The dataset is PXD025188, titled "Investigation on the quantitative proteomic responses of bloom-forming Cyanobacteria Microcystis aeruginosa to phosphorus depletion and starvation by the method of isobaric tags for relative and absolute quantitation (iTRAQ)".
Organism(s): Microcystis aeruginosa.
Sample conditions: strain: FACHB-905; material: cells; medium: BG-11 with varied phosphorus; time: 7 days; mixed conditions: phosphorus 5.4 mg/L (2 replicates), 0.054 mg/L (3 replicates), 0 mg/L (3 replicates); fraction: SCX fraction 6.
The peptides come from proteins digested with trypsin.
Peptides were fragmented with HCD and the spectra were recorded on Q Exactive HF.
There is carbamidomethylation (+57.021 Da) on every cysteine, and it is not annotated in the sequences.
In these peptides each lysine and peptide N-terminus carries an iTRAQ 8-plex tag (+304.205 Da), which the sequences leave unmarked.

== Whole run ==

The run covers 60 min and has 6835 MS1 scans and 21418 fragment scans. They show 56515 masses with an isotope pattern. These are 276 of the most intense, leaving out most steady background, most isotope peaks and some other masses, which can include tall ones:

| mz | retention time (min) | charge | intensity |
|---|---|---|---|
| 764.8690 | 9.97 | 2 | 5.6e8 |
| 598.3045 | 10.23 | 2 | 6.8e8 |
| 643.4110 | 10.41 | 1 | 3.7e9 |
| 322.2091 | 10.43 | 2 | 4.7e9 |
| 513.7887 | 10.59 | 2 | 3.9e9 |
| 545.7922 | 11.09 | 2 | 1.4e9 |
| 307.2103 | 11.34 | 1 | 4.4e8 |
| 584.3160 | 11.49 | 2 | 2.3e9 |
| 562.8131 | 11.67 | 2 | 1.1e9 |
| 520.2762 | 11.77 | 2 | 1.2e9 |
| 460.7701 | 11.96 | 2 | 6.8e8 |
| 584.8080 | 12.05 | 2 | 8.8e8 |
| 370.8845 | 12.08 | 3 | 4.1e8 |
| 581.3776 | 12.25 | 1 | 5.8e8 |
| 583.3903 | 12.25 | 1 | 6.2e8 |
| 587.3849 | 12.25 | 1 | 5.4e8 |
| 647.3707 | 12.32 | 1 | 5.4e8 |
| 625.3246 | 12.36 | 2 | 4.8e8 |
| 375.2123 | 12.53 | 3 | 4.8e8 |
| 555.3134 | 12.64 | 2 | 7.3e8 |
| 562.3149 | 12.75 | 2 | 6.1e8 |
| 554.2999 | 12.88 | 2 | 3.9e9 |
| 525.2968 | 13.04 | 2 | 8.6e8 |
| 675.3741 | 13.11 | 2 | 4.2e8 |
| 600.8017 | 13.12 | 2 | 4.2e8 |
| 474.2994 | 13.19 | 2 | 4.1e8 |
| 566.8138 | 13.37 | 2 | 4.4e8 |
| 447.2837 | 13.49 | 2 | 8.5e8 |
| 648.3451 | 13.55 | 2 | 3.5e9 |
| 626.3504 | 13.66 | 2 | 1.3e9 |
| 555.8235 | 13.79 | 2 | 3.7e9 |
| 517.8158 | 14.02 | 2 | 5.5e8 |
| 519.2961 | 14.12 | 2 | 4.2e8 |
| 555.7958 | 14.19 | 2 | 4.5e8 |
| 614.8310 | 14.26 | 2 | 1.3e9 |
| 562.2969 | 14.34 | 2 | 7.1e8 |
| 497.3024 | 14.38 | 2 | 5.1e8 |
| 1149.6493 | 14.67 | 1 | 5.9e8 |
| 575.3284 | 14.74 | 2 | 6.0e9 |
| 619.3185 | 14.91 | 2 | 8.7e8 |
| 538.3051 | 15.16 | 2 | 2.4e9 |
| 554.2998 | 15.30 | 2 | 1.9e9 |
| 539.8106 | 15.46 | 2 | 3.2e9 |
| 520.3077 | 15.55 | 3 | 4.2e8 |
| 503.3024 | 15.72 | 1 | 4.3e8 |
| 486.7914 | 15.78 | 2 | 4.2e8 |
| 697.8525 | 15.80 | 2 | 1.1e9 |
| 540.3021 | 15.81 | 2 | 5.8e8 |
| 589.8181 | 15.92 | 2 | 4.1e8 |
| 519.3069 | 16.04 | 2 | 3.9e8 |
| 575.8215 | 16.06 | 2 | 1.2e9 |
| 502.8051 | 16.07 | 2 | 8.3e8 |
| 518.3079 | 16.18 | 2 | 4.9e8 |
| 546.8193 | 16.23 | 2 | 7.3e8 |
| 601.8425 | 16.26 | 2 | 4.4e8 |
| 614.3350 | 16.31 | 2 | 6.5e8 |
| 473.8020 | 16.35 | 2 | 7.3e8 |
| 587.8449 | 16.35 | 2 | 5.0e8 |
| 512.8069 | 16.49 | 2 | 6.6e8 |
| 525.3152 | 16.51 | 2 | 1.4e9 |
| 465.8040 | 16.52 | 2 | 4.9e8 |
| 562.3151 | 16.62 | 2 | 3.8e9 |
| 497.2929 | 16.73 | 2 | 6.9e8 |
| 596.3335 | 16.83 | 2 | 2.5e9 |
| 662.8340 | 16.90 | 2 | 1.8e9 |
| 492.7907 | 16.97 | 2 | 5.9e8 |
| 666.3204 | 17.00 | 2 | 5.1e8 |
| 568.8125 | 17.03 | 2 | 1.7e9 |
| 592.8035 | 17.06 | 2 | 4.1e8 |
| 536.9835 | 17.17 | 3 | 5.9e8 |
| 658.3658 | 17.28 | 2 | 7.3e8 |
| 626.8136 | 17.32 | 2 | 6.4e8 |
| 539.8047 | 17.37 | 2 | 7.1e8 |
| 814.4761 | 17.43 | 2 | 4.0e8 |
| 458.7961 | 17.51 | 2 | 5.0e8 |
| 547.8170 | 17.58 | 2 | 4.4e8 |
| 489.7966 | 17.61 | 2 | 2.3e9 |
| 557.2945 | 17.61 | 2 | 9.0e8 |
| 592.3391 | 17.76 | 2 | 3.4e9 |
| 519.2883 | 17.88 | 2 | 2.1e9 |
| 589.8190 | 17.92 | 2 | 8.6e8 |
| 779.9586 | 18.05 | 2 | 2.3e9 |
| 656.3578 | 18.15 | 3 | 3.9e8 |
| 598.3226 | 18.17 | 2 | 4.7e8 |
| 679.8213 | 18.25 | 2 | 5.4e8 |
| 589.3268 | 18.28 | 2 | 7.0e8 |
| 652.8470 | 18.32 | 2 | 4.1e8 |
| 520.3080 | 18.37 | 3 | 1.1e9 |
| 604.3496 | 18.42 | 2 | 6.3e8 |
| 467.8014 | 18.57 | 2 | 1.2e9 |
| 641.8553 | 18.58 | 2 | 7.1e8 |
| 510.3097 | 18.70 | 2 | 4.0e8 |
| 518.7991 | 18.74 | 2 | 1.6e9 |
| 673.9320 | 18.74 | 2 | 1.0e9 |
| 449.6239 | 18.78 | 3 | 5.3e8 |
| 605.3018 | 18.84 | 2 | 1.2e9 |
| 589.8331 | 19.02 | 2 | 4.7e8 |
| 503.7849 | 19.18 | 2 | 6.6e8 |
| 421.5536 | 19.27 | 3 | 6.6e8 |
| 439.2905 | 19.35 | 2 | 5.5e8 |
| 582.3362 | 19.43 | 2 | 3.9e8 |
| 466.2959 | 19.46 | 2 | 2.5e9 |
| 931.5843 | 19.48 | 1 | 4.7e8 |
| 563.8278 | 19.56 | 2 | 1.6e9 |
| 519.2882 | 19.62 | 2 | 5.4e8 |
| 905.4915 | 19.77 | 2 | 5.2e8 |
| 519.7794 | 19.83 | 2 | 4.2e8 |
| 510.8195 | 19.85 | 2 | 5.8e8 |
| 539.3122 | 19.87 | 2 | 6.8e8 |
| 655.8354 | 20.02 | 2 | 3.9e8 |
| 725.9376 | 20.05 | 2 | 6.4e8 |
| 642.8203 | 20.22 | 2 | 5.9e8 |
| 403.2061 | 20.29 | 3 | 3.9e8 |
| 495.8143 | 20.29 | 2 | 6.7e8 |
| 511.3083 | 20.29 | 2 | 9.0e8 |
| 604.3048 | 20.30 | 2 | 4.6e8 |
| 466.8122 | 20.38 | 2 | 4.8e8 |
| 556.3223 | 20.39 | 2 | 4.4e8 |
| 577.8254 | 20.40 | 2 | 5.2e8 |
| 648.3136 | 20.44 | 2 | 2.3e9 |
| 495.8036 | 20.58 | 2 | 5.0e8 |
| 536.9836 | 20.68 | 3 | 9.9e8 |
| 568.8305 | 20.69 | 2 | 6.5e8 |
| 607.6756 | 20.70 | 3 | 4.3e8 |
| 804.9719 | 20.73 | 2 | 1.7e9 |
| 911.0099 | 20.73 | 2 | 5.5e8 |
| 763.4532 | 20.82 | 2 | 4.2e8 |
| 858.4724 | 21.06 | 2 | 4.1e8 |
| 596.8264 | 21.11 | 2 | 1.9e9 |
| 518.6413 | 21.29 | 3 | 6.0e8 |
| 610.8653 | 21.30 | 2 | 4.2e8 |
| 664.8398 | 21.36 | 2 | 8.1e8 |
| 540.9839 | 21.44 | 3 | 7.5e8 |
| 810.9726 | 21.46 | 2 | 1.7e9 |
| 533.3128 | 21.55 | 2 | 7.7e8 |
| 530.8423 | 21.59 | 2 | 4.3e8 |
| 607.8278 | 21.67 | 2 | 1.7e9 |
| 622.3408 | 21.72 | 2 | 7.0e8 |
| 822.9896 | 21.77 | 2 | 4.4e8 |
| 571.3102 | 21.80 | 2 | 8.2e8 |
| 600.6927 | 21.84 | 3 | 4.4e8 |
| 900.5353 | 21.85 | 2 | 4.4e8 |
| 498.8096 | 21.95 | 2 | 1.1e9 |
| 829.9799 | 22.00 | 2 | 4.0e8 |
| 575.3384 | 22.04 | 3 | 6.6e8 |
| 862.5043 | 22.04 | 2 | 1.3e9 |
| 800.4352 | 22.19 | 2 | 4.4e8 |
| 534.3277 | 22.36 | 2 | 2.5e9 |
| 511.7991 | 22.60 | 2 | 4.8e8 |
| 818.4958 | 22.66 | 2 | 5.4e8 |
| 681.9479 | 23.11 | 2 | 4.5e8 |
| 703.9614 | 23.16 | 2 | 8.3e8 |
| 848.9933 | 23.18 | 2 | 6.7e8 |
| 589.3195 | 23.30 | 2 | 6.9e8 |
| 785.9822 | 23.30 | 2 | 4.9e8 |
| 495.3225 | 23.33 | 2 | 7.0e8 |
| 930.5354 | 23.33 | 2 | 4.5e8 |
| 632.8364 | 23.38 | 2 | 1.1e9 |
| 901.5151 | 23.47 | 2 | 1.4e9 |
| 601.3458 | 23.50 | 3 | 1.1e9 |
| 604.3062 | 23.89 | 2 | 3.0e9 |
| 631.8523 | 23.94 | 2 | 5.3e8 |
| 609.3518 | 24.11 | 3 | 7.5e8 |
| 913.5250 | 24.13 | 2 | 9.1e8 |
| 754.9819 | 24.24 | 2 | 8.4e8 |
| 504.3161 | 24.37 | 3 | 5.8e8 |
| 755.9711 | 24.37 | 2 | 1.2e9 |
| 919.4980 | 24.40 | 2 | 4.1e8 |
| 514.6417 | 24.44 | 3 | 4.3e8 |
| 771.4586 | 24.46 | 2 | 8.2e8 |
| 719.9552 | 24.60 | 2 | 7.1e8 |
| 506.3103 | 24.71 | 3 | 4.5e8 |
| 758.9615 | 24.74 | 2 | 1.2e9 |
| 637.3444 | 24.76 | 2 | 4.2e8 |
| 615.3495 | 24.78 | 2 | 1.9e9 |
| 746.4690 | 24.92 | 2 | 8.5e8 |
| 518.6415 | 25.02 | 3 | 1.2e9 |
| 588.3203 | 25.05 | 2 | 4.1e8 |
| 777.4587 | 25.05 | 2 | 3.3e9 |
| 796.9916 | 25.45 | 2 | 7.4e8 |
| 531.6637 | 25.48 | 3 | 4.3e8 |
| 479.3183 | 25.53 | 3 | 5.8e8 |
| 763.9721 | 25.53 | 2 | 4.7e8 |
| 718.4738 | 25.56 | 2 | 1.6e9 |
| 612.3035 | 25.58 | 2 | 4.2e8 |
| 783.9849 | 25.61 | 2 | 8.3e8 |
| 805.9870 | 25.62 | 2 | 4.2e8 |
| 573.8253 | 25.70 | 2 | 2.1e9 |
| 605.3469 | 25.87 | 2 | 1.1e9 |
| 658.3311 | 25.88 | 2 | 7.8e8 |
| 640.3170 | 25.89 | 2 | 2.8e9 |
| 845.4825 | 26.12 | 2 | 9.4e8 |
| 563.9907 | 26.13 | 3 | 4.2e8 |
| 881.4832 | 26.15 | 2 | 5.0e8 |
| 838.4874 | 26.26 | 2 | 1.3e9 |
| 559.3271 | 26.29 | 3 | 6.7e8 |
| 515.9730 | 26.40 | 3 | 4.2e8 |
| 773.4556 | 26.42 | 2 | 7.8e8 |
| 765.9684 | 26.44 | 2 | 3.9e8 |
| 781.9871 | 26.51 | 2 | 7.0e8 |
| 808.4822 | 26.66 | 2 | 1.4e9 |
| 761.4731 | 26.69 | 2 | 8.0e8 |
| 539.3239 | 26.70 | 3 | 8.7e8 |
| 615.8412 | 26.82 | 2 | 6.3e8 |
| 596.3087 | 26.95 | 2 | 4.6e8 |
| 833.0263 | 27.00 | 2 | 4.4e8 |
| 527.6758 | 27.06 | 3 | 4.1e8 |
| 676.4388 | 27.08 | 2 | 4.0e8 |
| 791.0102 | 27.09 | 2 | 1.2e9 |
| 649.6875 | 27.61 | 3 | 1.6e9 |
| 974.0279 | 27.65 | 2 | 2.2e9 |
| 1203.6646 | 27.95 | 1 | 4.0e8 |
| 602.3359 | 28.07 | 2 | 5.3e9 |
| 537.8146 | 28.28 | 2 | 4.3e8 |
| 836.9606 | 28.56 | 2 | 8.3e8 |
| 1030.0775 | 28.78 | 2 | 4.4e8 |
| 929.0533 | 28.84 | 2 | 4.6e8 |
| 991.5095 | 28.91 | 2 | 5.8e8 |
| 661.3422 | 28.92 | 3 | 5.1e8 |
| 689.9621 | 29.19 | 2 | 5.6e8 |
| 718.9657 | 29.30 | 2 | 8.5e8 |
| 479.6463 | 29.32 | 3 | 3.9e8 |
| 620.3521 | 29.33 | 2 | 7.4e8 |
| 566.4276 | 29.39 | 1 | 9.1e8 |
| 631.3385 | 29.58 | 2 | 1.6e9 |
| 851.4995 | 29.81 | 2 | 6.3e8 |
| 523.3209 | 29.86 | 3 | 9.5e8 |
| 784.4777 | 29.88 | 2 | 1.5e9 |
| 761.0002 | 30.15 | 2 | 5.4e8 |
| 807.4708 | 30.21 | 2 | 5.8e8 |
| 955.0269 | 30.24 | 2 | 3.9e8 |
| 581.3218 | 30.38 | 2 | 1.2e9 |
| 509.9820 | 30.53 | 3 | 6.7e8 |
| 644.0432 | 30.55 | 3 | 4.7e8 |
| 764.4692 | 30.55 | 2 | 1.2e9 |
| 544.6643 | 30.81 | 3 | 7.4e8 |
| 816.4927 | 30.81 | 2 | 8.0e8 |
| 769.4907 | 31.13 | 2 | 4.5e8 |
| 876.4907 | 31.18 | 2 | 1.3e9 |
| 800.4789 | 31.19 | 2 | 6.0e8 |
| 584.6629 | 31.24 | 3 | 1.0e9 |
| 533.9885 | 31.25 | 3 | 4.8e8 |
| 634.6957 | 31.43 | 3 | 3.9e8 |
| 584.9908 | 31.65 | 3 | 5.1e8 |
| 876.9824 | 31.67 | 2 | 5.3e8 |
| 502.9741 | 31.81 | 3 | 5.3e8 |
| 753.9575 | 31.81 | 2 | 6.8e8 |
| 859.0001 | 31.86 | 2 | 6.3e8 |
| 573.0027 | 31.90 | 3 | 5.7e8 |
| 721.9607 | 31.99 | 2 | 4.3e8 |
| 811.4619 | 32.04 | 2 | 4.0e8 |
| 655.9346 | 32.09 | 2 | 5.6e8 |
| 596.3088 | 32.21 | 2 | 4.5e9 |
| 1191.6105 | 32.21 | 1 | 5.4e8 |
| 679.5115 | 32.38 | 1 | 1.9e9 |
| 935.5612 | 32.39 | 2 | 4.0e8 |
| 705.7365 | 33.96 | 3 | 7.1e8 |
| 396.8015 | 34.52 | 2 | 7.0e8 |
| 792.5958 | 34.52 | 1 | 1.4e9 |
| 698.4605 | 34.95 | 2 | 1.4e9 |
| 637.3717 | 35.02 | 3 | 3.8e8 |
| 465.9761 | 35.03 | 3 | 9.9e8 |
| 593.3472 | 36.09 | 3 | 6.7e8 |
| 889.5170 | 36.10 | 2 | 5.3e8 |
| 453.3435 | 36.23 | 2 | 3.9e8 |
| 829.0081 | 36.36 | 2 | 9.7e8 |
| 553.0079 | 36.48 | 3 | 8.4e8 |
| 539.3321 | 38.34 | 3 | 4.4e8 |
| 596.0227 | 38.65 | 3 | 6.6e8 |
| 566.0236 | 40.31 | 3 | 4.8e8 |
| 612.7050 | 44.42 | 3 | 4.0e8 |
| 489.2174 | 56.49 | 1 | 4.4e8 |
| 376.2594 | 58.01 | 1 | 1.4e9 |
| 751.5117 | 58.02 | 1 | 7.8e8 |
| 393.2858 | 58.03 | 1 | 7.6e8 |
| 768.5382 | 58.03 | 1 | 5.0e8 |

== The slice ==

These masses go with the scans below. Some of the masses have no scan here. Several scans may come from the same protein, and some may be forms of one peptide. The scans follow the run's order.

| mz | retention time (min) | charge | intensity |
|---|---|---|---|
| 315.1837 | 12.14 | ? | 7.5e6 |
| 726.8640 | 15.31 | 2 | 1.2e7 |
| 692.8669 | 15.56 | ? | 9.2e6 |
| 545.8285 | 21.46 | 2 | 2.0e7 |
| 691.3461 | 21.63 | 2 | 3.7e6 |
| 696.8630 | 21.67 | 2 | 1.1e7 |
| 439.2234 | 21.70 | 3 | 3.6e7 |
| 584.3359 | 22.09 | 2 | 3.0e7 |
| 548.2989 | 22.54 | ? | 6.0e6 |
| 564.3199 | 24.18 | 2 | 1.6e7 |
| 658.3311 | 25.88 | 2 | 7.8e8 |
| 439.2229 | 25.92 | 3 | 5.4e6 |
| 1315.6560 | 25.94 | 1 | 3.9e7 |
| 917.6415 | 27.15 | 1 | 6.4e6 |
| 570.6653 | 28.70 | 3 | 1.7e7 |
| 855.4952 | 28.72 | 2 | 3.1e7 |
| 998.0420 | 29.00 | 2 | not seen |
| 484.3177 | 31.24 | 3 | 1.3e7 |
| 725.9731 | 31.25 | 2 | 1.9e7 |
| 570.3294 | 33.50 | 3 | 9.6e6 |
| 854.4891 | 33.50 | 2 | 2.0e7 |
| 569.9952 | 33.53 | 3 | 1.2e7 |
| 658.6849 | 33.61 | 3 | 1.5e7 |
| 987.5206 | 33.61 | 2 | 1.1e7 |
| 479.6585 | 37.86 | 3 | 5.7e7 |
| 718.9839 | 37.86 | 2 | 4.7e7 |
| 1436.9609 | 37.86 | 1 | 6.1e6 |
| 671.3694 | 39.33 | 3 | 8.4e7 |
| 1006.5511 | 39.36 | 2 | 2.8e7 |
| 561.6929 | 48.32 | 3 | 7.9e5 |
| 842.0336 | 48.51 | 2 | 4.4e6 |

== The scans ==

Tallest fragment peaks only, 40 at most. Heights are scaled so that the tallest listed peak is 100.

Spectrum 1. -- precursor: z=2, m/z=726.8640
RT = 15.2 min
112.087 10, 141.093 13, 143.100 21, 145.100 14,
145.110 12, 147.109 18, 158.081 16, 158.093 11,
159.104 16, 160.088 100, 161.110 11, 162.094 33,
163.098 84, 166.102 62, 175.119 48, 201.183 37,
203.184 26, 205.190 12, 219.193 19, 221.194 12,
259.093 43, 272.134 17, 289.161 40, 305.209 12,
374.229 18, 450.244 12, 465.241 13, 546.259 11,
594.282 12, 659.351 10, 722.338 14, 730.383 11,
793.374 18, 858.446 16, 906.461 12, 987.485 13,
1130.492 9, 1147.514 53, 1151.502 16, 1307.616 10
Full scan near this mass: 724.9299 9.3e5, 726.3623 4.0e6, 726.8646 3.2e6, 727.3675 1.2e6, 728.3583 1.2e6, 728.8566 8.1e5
Peptide: CEQALQENR picked at isotope +1 (0.99)
From: Biosynthetic arginine decarboxylase (speA, B0JUQ5)
Explained peaks: y1 175.12, y2 289.16, y4 546.26, y5 659.35, y6 730.38, y7 858.45, y8 987.49, b1 465.24, b2 594.28, b3 722.34, b4 793.37, b5 906.46, y1-NH3 158.09, y2-NH3 272.13, R-NH3 immonium 112.09, tag ion 305.21

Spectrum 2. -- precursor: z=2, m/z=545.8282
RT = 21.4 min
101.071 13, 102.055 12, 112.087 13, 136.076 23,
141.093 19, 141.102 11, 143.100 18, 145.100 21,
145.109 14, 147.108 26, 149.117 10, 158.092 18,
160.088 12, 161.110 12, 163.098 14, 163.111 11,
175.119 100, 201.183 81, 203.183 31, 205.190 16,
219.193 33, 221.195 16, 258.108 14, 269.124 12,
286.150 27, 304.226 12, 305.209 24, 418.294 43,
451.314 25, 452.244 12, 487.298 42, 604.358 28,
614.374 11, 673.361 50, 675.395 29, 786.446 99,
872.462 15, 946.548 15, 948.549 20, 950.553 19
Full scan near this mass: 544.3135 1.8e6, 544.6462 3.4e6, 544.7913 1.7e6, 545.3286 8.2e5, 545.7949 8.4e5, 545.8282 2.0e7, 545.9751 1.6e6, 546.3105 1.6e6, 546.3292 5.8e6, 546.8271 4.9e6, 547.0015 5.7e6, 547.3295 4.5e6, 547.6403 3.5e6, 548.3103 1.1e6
Peptide: unknown

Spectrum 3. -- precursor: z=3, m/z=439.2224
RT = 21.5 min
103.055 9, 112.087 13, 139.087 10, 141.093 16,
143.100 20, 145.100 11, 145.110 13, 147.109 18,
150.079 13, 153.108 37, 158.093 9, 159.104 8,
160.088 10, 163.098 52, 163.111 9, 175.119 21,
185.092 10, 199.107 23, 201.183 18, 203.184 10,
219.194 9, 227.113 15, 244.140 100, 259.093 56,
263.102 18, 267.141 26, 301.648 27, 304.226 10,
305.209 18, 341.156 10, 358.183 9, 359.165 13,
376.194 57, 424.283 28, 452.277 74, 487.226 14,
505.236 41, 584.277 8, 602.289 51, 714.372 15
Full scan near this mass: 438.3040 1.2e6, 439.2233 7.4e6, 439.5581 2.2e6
Peptide: FFDPENSR (0.99)
From: Putative peptidase PatA homolog (MAE_00640, B0JFJ9)
Explained peaks: y1 175.12, y3 376.19, y4 505.24, y5 602.29, y5^2+ 301.65, y6^2+ 359.17, b1 452.28, b3 714.37, y1-NH3 158.09, y2-H2O 244.14, y3-H2O 358.18, y4-H2O 487.23, y5-H2O 584.28, a1 424.28, internal FD 263.10, R-NH3 immonium 112.09

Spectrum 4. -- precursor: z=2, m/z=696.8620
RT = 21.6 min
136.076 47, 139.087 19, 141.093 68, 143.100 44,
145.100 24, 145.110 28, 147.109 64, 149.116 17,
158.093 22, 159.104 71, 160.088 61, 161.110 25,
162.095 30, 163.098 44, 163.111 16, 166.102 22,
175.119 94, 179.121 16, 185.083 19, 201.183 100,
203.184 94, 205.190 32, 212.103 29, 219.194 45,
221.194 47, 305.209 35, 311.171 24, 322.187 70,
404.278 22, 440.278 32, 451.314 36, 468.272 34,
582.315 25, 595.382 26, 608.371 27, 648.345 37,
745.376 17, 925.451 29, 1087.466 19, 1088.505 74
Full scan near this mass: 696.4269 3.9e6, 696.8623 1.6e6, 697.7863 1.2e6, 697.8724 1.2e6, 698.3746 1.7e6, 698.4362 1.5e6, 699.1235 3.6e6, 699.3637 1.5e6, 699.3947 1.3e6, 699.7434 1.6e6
Peptide: YNYPNVYR (0.95)
From: Biosynthetic arginine decarboxylase (speA, B0JUQ5)
Explained peaks: y1 175.12, y5 648.35, y7 925.45, b1 468.27, b2 582.32, b3 745.38, y1-NH3 158.09, a1 440.28, internal PNV 311.17, Y immonium 136.08, tag ion 305.21

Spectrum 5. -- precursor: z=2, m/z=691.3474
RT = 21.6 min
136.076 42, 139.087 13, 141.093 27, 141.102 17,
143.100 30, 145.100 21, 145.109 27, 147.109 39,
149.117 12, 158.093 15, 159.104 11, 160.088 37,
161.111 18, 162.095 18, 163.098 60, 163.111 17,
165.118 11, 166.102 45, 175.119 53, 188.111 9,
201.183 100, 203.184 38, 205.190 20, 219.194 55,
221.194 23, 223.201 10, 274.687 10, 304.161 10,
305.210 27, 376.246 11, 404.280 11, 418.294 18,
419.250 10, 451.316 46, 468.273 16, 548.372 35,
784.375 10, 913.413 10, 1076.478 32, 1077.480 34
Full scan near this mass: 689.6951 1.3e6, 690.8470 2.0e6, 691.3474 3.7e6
Peptide: YEFNNAYR picked at isotope +1 (0.60)
From: CTP synthase (pyrG, B0JU82), if the peptide is right
Explained peaks: y1 175.12, y6 784.38, y7 913.41, b1 468.27, y1-NH3 158.09, Y immonium 136.08, tag ion 305.21

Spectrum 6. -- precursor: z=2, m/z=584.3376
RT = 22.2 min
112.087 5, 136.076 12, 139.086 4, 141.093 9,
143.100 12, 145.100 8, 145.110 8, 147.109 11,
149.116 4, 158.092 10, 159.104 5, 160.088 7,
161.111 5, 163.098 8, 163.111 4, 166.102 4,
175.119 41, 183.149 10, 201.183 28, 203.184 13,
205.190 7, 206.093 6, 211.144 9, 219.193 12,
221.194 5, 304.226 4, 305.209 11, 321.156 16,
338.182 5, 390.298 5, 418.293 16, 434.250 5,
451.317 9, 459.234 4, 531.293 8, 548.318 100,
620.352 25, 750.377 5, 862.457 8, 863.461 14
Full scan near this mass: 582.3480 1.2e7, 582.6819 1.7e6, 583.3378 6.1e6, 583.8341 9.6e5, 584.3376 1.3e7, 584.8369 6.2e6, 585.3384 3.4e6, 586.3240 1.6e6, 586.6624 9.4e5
Peptide: ISDPIYR (0.90)
From: Putative methyltransferase (MAE_13130, B0JTU7)
Explained peaks: y1 175.12, y2 338.18, y4 548.32, y6 750.38, b1 418.29, b3 620.35, y1-NH3 158.09, y2-NH3 321.16, y4-NH3 531.29, a1 390.30, internal PI-CO 183.15, internal PI 211.14, R-NH3 immonium 112.09, Y immonium 136.08

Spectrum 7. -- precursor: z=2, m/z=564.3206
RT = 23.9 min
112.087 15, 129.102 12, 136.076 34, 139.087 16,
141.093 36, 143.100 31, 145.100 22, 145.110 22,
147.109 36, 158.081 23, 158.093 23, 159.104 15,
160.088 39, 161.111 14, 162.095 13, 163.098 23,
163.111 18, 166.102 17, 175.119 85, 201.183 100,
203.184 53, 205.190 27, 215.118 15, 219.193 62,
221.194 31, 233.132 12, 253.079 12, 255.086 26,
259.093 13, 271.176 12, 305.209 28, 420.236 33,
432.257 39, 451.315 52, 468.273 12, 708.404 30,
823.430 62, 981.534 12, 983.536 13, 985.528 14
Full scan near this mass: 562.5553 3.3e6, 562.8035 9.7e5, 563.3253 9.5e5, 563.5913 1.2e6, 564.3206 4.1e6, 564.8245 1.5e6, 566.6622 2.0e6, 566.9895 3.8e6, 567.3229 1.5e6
Peptide: YLDSIGR (0.95)
From: Band 7 domain-containing protein (MAE_36860, B0JNS8)
Explained peaks: y1 175.12, y4 432.26, b1 468.27, y1-NH3 158.09, R-NH3 immonium 112.09, Y immonium 136.08

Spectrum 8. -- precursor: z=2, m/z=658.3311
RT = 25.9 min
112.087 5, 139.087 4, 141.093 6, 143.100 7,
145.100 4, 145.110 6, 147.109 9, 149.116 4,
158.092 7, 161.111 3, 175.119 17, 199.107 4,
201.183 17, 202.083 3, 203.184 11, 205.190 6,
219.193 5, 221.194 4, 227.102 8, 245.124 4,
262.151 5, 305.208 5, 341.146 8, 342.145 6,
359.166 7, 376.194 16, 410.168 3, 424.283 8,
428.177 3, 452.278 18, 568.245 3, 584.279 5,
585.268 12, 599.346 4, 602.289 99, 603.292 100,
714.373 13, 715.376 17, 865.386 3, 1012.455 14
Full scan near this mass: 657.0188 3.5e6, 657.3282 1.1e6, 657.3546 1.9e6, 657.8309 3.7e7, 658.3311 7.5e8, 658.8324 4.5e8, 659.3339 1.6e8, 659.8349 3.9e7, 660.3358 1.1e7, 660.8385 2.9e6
The same neutral mass as scan 3, at another charge, but 4 min later. Recurring here: that scan's b1, b3, y1, y3, y5 and y6^2+.
Peptide: FFDPENSR (0.99)
From: Putative peptidase PatA homolog (MAE_00640, B0JFJ9)
Explained peaks: y1 175.12, y2 262.15, y3 376.19, y5 602.29, y6^2+ 359.17, b1 452.28, b2 599.35, b3 714.37, y1-NH3 158.09, y2-NH3 245.12, y5-H2O 584.28, y5-NH3 585.27, a1 424.28, internal PE-CO 199.11, internal NS 202.08, internal PE 227.10, internal PEN 341.15, internal PENS 428.18, R-NH3 immonium 112.09

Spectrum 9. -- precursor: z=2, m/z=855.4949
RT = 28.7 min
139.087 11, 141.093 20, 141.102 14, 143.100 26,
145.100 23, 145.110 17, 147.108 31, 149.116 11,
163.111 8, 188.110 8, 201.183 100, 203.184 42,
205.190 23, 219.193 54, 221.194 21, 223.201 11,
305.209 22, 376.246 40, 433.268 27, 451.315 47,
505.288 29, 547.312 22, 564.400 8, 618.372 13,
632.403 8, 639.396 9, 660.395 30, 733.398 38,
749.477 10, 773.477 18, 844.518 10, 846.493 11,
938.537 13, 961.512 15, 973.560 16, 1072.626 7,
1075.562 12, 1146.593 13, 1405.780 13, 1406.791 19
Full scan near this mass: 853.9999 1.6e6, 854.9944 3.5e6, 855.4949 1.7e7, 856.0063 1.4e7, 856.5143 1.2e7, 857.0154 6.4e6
Peptide: AELDIDNALK (0.99)
From: histidinol dehydrogenase (hisD, B0JFW3)
Explained peaks: y1 451.32, y2 564.40, y4 749.48, b1 376.25, b2 505.29, b3 618.37, b4 733.40, b5 846.49, b6 961.51, b7 1075.56, b8 1146.59, tag ion 305.21

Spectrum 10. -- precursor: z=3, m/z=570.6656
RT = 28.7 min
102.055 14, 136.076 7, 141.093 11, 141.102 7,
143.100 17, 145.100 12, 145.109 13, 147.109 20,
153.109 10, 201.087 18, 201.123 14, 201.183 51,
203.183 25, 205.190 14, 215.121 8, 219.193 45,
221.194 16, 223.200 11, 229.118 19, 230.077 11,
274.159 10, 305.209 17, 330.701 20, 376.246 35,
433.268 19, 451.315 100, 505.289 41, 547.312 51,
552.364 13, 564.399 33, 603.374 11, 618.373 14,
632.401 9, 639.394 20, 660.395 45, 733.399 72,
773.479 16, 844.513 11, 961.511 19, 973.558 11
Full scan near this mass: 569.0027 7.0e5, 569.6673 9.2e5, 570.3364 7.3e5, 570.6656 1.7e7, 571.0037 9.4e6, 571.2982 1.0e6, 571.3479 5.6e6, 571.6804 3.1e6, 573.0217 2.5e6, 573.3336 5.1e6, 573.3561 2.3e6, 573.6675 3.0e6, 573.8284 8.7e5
Same neutral mass as scan 9, at another charge and at about the same time. Recurring here: that scan's b1, b2, b3, b4, b6, y1 and y2.
Peptide: AELDIDNALK (0.99)
From: histidinol dehydrogenase (hisD, B0JFW3)
Explained peaks: y1 451.32, y2 564.40, b1 376.25, b2 505.29, b3 618.37, b4 733.40, b6 961.51, E immonium 102.06, tag ion 305.21

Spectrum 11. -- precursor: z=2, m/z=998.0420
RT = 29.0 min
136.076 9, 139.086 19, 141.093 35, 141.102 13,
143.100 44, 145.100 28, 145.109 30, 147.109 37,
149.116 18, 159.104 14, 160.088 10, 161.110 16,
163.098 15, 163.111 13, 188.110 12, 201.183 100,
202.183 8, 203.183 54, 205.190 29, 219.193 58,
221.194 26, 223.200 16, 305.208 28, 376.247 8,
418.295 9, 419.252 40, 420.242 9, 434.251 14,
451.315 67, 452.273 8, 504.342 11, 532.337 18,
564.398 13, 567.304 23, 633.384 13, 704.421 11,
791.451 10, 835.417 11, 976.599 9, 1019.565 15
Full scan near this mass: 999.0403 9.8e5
Peptide: FDYEGATVENIK picked at isotope +1 (0.30)
From: histidinol dehydrogenase (hisD, B0JFW3), if the peptide is right
Explained peaks: y1 451.32, y2 564.40, b1 452.27, b2 567.30, Y immonium 136.08

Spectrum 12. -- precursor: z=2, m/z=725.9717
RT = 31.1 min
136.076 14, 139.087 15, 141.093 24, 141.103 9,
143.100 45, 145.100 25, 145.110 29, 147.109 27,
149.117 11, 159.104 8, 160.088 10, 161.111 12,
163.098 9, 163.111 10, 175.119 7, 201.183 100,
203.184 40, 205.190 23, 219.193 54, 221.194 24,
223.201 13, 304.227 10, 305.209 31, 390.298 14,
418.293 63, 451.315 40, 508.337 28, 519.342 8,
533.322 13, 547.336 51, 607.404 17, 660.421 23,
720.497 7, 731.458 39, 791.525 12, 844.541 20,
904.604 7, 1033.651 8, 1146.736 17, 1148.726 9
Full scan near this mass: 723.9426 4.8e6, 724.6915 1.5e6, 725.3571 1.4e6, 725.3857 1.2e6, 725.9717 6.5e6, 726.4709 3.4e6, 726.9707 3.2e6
Peptide: LEIAIVGK (0.99)
From: CTP synthase (pyrG, B0JU82)
Explained peaks: y1 451.32, y2 508.34, y3 607.40, y5 791.53, y6 904.60, y7 1033.65, b1 418.29, b2 547.34, b3 660.42, b4 731.46, b5 844.54, a1 390.30, a2 519.34, tag ion 305.21

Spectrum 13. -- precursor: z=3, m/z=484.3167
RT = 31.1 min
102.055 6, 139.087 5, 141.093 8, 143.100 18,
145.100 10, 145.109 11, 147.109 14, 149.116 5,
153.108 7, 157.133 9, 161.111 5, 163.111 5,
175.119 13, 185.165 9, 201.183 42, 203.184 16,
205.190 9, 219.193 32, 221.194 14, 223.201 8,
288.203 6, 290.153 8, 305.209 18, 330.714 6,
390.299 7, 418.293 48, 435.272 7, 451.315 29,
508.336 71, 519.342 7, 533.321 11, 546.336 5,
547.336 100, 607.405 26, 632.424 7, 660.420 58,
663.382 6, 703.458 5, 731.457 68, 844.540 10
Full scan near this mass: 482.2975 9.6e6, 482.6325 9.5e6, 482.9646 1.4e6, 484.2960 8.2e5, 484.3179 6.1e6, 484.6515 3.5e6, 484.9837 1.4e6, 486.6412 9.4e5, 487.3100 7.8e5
The same neutral mass as scan 12, at another charge and at about the same time. The peaks in common include scan 12's b1, b2, b3, b4, b5, y1, y2 and y3.
Peptide: LEIAIVGK (0.99)
From: CTP synthase (pyrG, B0JU82)
Explained peaks: y1 451.32, y2 508.34, y3 607.41, b1 418.29, b2 547.34, b3 660.42, b4 731.46, b5 844.54, y4-NH3 703.46, a1 390.30, a2 519.34, a3 632.42, E immonium 102.06, tag ion 305.21

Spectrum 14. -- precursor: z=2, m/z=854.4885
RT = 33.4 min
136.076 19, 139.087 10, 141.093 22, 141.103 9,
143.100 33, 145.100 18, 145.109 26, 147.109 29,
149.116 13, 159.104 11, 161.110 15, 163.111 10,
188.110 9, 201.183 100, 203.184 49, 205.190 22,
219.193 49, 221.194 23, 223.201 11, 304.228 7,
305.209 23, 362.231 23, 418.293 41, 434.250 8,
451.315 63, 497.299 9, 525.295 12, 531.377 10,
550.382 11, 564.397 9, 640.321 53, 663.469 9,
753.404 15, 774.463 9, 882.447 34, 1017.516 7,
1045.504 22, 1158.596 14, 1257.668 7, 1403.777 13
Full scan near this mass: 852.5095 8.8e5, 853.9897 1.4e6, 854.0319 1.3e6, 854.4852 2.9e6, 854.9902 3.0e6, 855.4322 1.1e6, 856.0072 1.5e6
Peptide: GYDIEYLVK (0.99)
From: Biosynthetic arginine decarboxylase (speA, B0JUQ5)
Explained peaks: y1 451.32, y2 550.38, y3 663.47, b1 362.23, b2 525.30, b3 640.32, b4 753.40, b5 882.45, b6 1045.50, b7 1158.60, b8 1257.67, a2 497.30, a6 1017.52, Y immonium 136.08, tag ion 305.21

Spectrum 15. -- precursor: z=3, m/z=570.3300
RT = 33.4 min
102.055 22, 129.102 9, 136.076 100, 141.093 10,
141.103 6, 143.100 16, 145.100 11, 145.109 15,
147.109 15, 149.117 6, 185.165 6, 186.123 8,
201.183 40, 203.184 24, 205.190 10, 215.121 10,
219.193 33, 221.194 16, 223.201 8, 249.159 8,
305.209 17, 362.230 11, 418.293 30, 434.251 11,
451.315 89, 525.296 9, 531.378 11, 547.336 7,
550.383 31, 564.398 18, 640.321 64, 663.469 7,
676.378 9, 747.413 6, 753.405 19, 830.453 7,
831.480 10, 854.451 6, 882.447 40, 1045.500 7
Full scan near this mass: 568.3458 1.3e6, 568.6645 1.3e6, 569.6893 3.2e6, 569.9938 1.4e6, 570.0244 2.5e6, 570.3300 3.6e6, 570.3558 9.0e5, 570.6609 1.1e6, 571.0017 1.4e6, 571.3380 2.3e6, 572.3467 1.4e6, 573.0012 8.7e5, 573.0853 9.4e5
Peptide: GYDIEYLVK picked at isotope +1 (0.99)
From: Biosynthetic arginine decarboxylase (speA, B0JUQ5)
Explained peaks: y1 451.32, y2 550.38, y3 663.47, b1 362.23, b2 525.30, b3 640.32, b4 753.41, b5 882.45, b6 1045.50, a5 854.45, E immonium 102.06, Y immonium 136.08, tag ion 305.21

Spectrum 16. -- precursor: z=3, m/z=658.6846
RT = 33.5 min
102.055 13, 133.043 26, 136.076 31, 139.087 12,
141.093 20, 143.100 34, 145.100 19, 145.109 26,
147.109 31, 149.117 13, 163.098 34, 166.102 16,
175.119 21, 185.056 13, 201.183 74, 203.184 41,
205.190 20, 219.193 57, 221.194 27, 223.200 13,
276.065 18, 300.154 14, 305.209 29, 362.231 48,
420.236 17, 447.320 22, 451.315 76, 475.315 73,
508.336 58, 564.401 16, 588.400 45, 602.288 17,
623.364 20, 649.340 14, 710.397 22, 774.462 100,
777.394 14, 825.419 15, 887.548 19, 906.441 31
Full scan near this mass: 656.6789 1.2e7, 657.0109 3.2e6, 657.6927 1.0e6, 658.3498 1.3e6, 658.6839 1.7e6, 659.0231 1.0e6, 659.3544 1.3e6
Peptide: GILADLTCDSDGK picked at isotope +1 (0.99)
From: Biosynthetic arginine decarboxylase (speA, B0JUQ5)
Explained peaks: y1 451.32, y2 508.34, y3 623.36, y4 710.40, y5 825.42, b1 362.23, b2 475.32, b3 588.40, b5 774.46, b6 887.55, a2 447.32, internal CD 276.07, internal LAD 300.15, C(cam) immonium 133.04, tag ion 305.21

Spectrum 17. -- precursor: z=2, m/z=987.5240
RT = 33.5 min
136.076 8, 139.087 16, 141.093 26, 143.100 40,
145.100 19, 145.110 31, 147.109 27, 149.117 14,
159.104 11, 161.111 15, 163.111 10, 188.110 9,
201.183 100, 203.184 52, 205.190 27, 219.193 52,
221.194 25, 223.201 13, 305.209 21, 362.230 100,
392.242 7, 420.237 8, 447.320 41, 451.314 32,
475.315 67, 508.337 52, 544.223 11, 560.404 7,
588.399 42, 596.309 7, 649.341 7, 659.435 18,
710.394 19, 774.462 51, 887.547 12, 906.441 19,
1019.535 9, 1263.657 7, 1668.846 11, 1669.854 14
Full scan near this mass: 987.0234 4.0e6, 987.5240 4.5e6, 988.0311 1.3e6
Peptide: GILADLTCDSDGK picked at isotope +1 (0.99)
From: Biosynthetic arginine decarboxylase (speA, B0JUQ5)
Explained peaks: y1 451.31, y2 508.34, y4 710.39, b1 362.23, b2 475.32, b3 588.40, b4 659.44, b5 774.46, b6 887.55, b9 1263.66, a2 447.32, a3 560.40, tag ion 305.21

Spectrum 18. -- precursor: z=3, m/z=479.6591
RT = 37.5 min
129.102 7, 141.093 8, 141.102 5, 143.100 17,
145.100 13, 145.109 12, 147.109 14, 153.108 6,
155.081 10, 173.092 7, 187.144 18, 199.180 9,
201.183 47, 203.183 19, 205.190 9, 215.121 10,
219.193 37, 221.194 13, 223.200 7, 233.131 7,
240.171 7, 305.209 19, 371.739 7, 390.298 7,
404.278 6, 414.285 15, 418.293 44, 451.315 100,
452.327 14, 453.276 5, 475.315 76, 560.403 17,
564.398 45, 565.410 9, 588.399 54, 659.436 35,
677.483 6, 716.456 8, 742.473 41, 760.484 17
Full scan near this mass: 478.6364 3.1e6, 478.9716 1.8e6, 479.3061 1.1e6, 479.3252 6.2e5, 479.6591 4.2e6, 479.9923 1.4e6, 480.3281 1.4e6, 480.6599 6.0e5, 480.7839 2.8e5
Peptide: LGLATLIK (0.99)
From: Putative methyltransferase (MAE_13130, B0JTU7)
Explained peaks: y1 451.32, y2 564.40, y3 677.48, b1 418.29, b2 475.32, b3 588.40, b4 659.44, b5 760.48, b5-H2O 742.47, a1 390.30, a3 560.40, internal AT-H2O 155.08, internal AT 173.09, tag ion 305.21

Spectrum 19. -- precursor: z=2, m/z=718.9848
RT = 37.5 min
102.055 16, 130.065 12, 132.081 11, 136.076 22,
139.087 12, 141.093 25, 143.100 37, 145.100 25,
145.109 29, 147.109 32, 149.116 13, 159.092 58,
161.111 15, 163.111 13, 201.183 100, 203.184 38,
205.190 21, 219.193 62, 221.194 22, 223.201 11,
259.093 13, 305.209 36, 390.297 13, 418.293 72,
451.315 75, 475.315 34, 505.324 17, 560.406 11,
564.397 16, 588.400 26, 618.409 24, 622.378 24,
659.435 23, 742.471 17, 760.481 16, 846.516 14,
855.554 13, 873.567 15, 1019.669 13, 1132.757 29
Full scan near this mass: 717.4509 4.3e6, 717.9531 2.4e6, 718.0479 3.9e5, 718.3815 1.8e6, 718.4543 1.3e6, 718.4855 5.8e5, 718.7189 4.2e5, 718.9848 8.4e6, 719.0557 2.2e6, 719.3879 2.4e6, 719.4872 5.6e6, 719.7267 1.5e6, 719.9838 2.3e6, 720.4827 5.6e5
Same neutral mass as scan 18, at another charge and at about the same time. Recurring here: scan 18's b1, b2, b3, b4, b5, y1 and y2.
Peptide: LGLATLIK (0.99)
From: Putative methyltransferase (MAE_13130, B0JTU7)
Explained peaks: y1 451.32, y2 564.40, y7 1019.67, b1 418.29, b2 475.32, b3 588.40, b4 659.44, b5 760.48, b6 873.57, b5-H2O 742.47, b6-H2O 855.55, a1 390.30, a3 560.41, tag ion 305.21

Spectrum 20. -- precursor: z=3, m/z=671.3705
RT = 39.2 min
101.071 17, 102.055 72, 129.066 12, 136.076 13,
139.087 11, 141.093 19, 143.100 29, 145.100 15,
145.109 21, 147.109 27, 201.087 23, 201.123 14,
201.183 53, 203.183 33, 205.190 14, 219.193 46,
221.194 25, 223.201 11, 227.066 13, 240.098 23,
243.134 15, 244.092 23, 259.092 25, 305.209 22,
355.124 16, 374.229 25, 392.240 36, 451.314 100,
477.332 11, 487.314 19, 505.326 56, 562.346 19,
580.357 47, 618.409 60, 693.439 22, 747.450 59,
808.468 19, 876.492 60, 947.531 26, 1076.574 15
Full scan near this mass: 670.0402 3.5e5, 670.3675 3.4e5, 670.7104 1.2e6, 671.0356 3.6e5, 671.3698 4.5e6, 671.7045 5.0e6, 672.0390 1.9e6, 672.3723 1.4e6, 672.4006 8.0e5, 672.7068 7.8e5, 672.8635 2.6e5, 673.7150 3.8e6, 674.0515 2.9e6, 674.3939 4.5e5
Peptide: SLLEEAEQDLEK (0.99)
From: Band 7 domain-containing protein (MAE_36860, B0JNS8)
Explained peaks: y1 451.31, y2 580.36, y3 693.44, y4 808.47, b1 392.24, b2 505.33, b3 618.41, b4 747.45, b5 876.49, b6 947.53, b7 1076.57, y2-H2O 562.35, b2-H2O 487.31, a2 477.33, internal EA 201.09, internal LE 243.13, internal QD 244.09, internal EE 259.09, Q immonium 101.07, E immonium 102.06, tag ion 305.21

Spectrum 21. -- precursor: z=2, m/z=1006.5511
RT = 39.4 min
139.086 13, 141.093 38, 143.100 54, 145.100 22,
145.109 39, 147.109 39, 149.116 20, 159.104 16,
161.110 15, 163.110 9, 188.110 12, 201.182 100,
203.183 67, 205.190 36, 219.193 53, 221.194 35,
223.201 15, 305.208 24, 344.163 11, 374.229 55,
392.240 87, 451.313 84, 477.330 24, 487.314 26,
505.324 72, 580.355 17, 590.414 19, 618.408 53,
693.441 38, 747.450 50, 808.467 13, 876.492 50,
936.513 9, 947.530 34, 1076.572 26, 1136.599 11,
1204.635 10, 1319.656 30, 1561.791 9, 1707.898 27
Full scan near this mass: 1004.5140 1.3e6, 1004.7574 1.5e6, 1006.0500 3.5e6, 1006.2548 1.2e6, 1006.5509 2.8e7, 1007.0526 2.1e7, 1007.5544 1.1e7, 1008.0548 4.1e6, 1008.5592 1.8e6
Same neutral mass as scan 20, in a different charge state and at about the same time. The peaks in common include scan 20's b4, b5, b6, b7, y1, y2, y3 and y4.
Peptide: SLLEEAEQDLEK (0.99)
From: Band 7 domain-containing protein (MAE_36860, B0JNS8)
Explained peaks: y1 451.31, y2 580.36, y3 693.44, y4 808.47, y7 1136.60, b1 392.24, b2 505.32, b3 618.41, b4 747.45, b5 876.49, b6 947.53, b7 1076.57, b8 1204.64, b9 1319.66, b11 1561.79, b2-H2O 487.31, a2 477.33, a3 590.41

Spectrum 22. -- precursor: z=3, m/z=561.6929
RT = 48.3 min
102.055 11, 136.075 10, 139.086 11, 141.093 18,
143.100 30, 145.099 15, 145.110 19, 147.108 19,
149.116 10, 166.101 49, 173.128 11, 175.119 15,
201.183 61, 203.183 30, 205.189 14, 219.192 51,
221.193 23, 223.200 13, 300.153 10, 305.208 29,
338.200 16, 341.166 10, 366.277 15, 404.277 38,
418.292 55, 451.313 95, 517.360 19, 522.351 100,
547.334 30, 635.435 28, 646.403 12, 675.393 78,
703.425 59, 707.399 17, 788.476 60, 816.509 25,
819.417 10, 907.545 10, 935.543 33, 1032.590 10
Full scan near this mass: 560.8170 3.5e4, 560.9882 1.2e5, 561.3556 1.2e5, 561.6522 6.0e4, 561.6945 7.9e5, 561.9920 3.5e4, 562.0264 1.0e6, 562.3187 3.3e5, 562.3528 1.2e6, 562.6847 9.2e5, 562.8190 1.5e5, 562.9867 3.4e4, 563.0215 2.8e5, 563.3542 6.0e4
Peptide: LEQLFLLAK (0.99)
From: Putative methyltransferase (MAE_13130, B0JTU7)
Explained peaks: y1 451.31, y2 522.35, y3 635.44, b1 418.29, b2 547.33, b3 675.39, b4 788.48, b5 935.54, a5 907.55, E immonium 102.06, tag ion 305.21

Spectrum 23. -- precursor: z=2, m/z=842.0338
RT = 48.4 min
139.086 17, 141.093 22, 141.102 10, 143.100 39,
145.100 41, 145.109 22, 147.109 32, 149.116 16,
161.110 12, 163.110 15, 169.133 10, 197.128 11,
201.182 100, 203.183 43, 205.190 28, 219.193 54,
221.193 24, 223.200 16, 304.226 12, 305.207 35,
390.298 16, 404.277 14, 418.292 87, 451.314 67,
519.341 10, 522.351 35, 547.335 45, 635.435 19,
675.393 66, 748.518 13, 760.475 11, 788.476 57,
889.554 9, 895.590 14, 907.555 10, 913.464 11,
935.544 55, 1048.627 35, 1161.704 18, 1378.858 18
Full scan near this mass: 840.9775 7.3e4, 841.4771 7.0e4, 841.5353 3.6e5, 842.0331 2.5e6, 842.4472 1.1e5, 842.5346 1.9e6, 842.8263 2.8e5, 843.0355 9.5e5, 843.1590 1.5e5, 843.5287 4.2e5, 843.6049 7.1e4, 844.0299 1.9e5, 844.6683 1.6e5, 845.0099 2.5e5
Same neutral mass as scan 22, at another charge and at about the same time. Shared peaks include scan 22's b1, b2, b3, b4, b5, y1, y2 and y3.
Peptide: LEQLFLLAK (0.99)
From: Putative methyltransferase (MAE_13130, B0JTU7)
Explained peaks: y1 451.31, y2 522.35, y3 635.44, y4 748.52, y5 895.59, b1 418.29, b2 547.34, b3 675.39, b4 788.48, b5 935.54, b6 1048.63, b7 1161.70, a1 390.30, a2 519.34, a5 907.56

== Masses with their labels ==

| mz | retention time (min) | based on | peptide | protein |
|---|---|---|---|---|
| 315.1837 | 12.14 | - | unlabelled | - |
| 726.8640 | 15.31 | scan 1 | CEQALQENR picked at isotope +1 | speA |
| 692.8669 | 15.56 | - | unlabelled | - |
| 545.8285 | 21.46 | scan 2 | unlabelled | - |
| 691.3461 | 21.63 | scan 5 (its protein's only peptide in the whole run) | YEFNNAYR picked at isotope +1 (uncertain) | pyrG, if the peptide is right (rests on one peptide) |
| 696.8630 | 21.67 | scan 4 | YNYPNVYR | speA |
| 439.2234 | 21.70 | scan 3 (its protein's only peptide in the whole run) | FFDPENSR | Putative peptidase PatA homolog (B0JFJ9) (rests on one peptide) |
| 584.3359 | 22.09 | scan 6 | ISDPIYR | Putative methyltransferase (B0JTU7) |
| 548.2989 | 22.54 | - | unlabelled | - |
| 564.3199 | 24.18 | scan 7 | YLDSIGR | Band 7 domain-containing protein (B0JNS8) |
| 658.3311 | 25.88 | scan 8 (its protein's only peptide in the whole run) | FFDPENSR | Putative peptidase PatA homolog (B0JFJ9) (rests on one peptide) |
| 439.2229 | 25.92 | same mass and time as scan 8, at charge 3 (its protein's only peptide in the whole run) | FFDPENSR | Putative peptidase PatA homolog (B0JFJ9) (rests on one peptide) |
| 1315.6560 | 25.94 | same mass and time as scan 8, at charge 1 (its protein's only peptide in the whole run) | FFDPENSR | Putative peptidase PatA homolog (B0JFJ9) (rests on one peptide) |
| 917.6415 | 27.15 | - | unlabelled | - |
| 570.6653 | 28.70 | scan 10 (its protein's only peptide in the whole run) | AELDIDNALK | hisD (rests on one peptide) |
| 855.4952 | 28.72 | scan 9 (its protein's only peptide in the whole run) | AELDIDNALK | hisD (rests on one peptide) |
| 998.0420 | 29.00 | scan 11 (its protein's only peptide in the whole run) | FDYEGATVENIK picked at isotope +1 (only a guess) | hisD, if the peptide is right (rests on one peptide) |
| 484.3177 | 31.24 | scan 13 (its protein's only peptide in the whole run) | LEIAIVGK | pyrG (rests on one peptide) |
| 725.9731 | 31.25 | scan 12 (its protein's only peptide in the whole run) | LEIAIVGK | pyrG (rests on one peptide) |
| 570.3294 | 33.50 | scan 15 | GYDIEYLVK picked at isotope +1 | speA |
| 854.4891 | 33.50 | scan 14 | GYDIEYLVK | speA |
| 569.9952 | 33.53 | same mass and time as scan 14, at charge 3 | GYDIEYLVK | speA |
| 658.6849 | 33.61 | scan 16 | GILADLTCDSDGK picked at isotope +1 | speA |
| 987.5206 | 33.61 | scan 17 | GILADLTCDSDGK picked at isotope +1 | speA |
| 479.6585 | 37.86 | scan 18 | LGLATLIK | Putative methyltransferase (B0JTU7) |
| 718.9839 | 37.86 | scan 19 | LGLATLIK | Putative methyltransferase (B0JTU7) |
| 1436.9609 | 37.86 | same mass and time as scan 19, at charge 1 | LGLATLIK | Putative methyltransferase (B0JTU7) |
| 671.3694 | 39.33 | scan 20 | SLLEEAEQDLEK | Band 7 domain-containing protein (B0JNS8) |
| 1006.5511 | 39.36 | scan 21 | SLLEEAEQDLEK | Band 7 domain-containing protein (B0JNS8) |
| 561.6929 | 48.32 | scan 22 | LEQLFLLAK | Putative methyltransferase (B0JTU7) |
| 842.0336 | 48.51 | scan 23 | LEQLFLLAK | Putative methyltransferase (B0JTU7) |

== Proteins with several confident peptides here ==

- Scans 1, 4, 14, 15, 16 and 17: 4 peptides of Biosynthetic arginine decarboxylase (speA, B0JUQ5). These scans cover residues 119-126, 531-543, 610-618 and 644-652 of its 679 residues.
- Scans 6, 18, 19, 22 and 23: 3 peptides of Putative methyltransferase (MAE_13130, B0JTU7). These scans cover residues 26-33, 274-280 and 439-447 of its 505 residues.
- Scans 7, 20 and 21: 2 peptides of Band 7 domain-containing protein (MAE_36860, B0JNS8). These scans cover residues 160-171 and 190-196 of its 427 residues.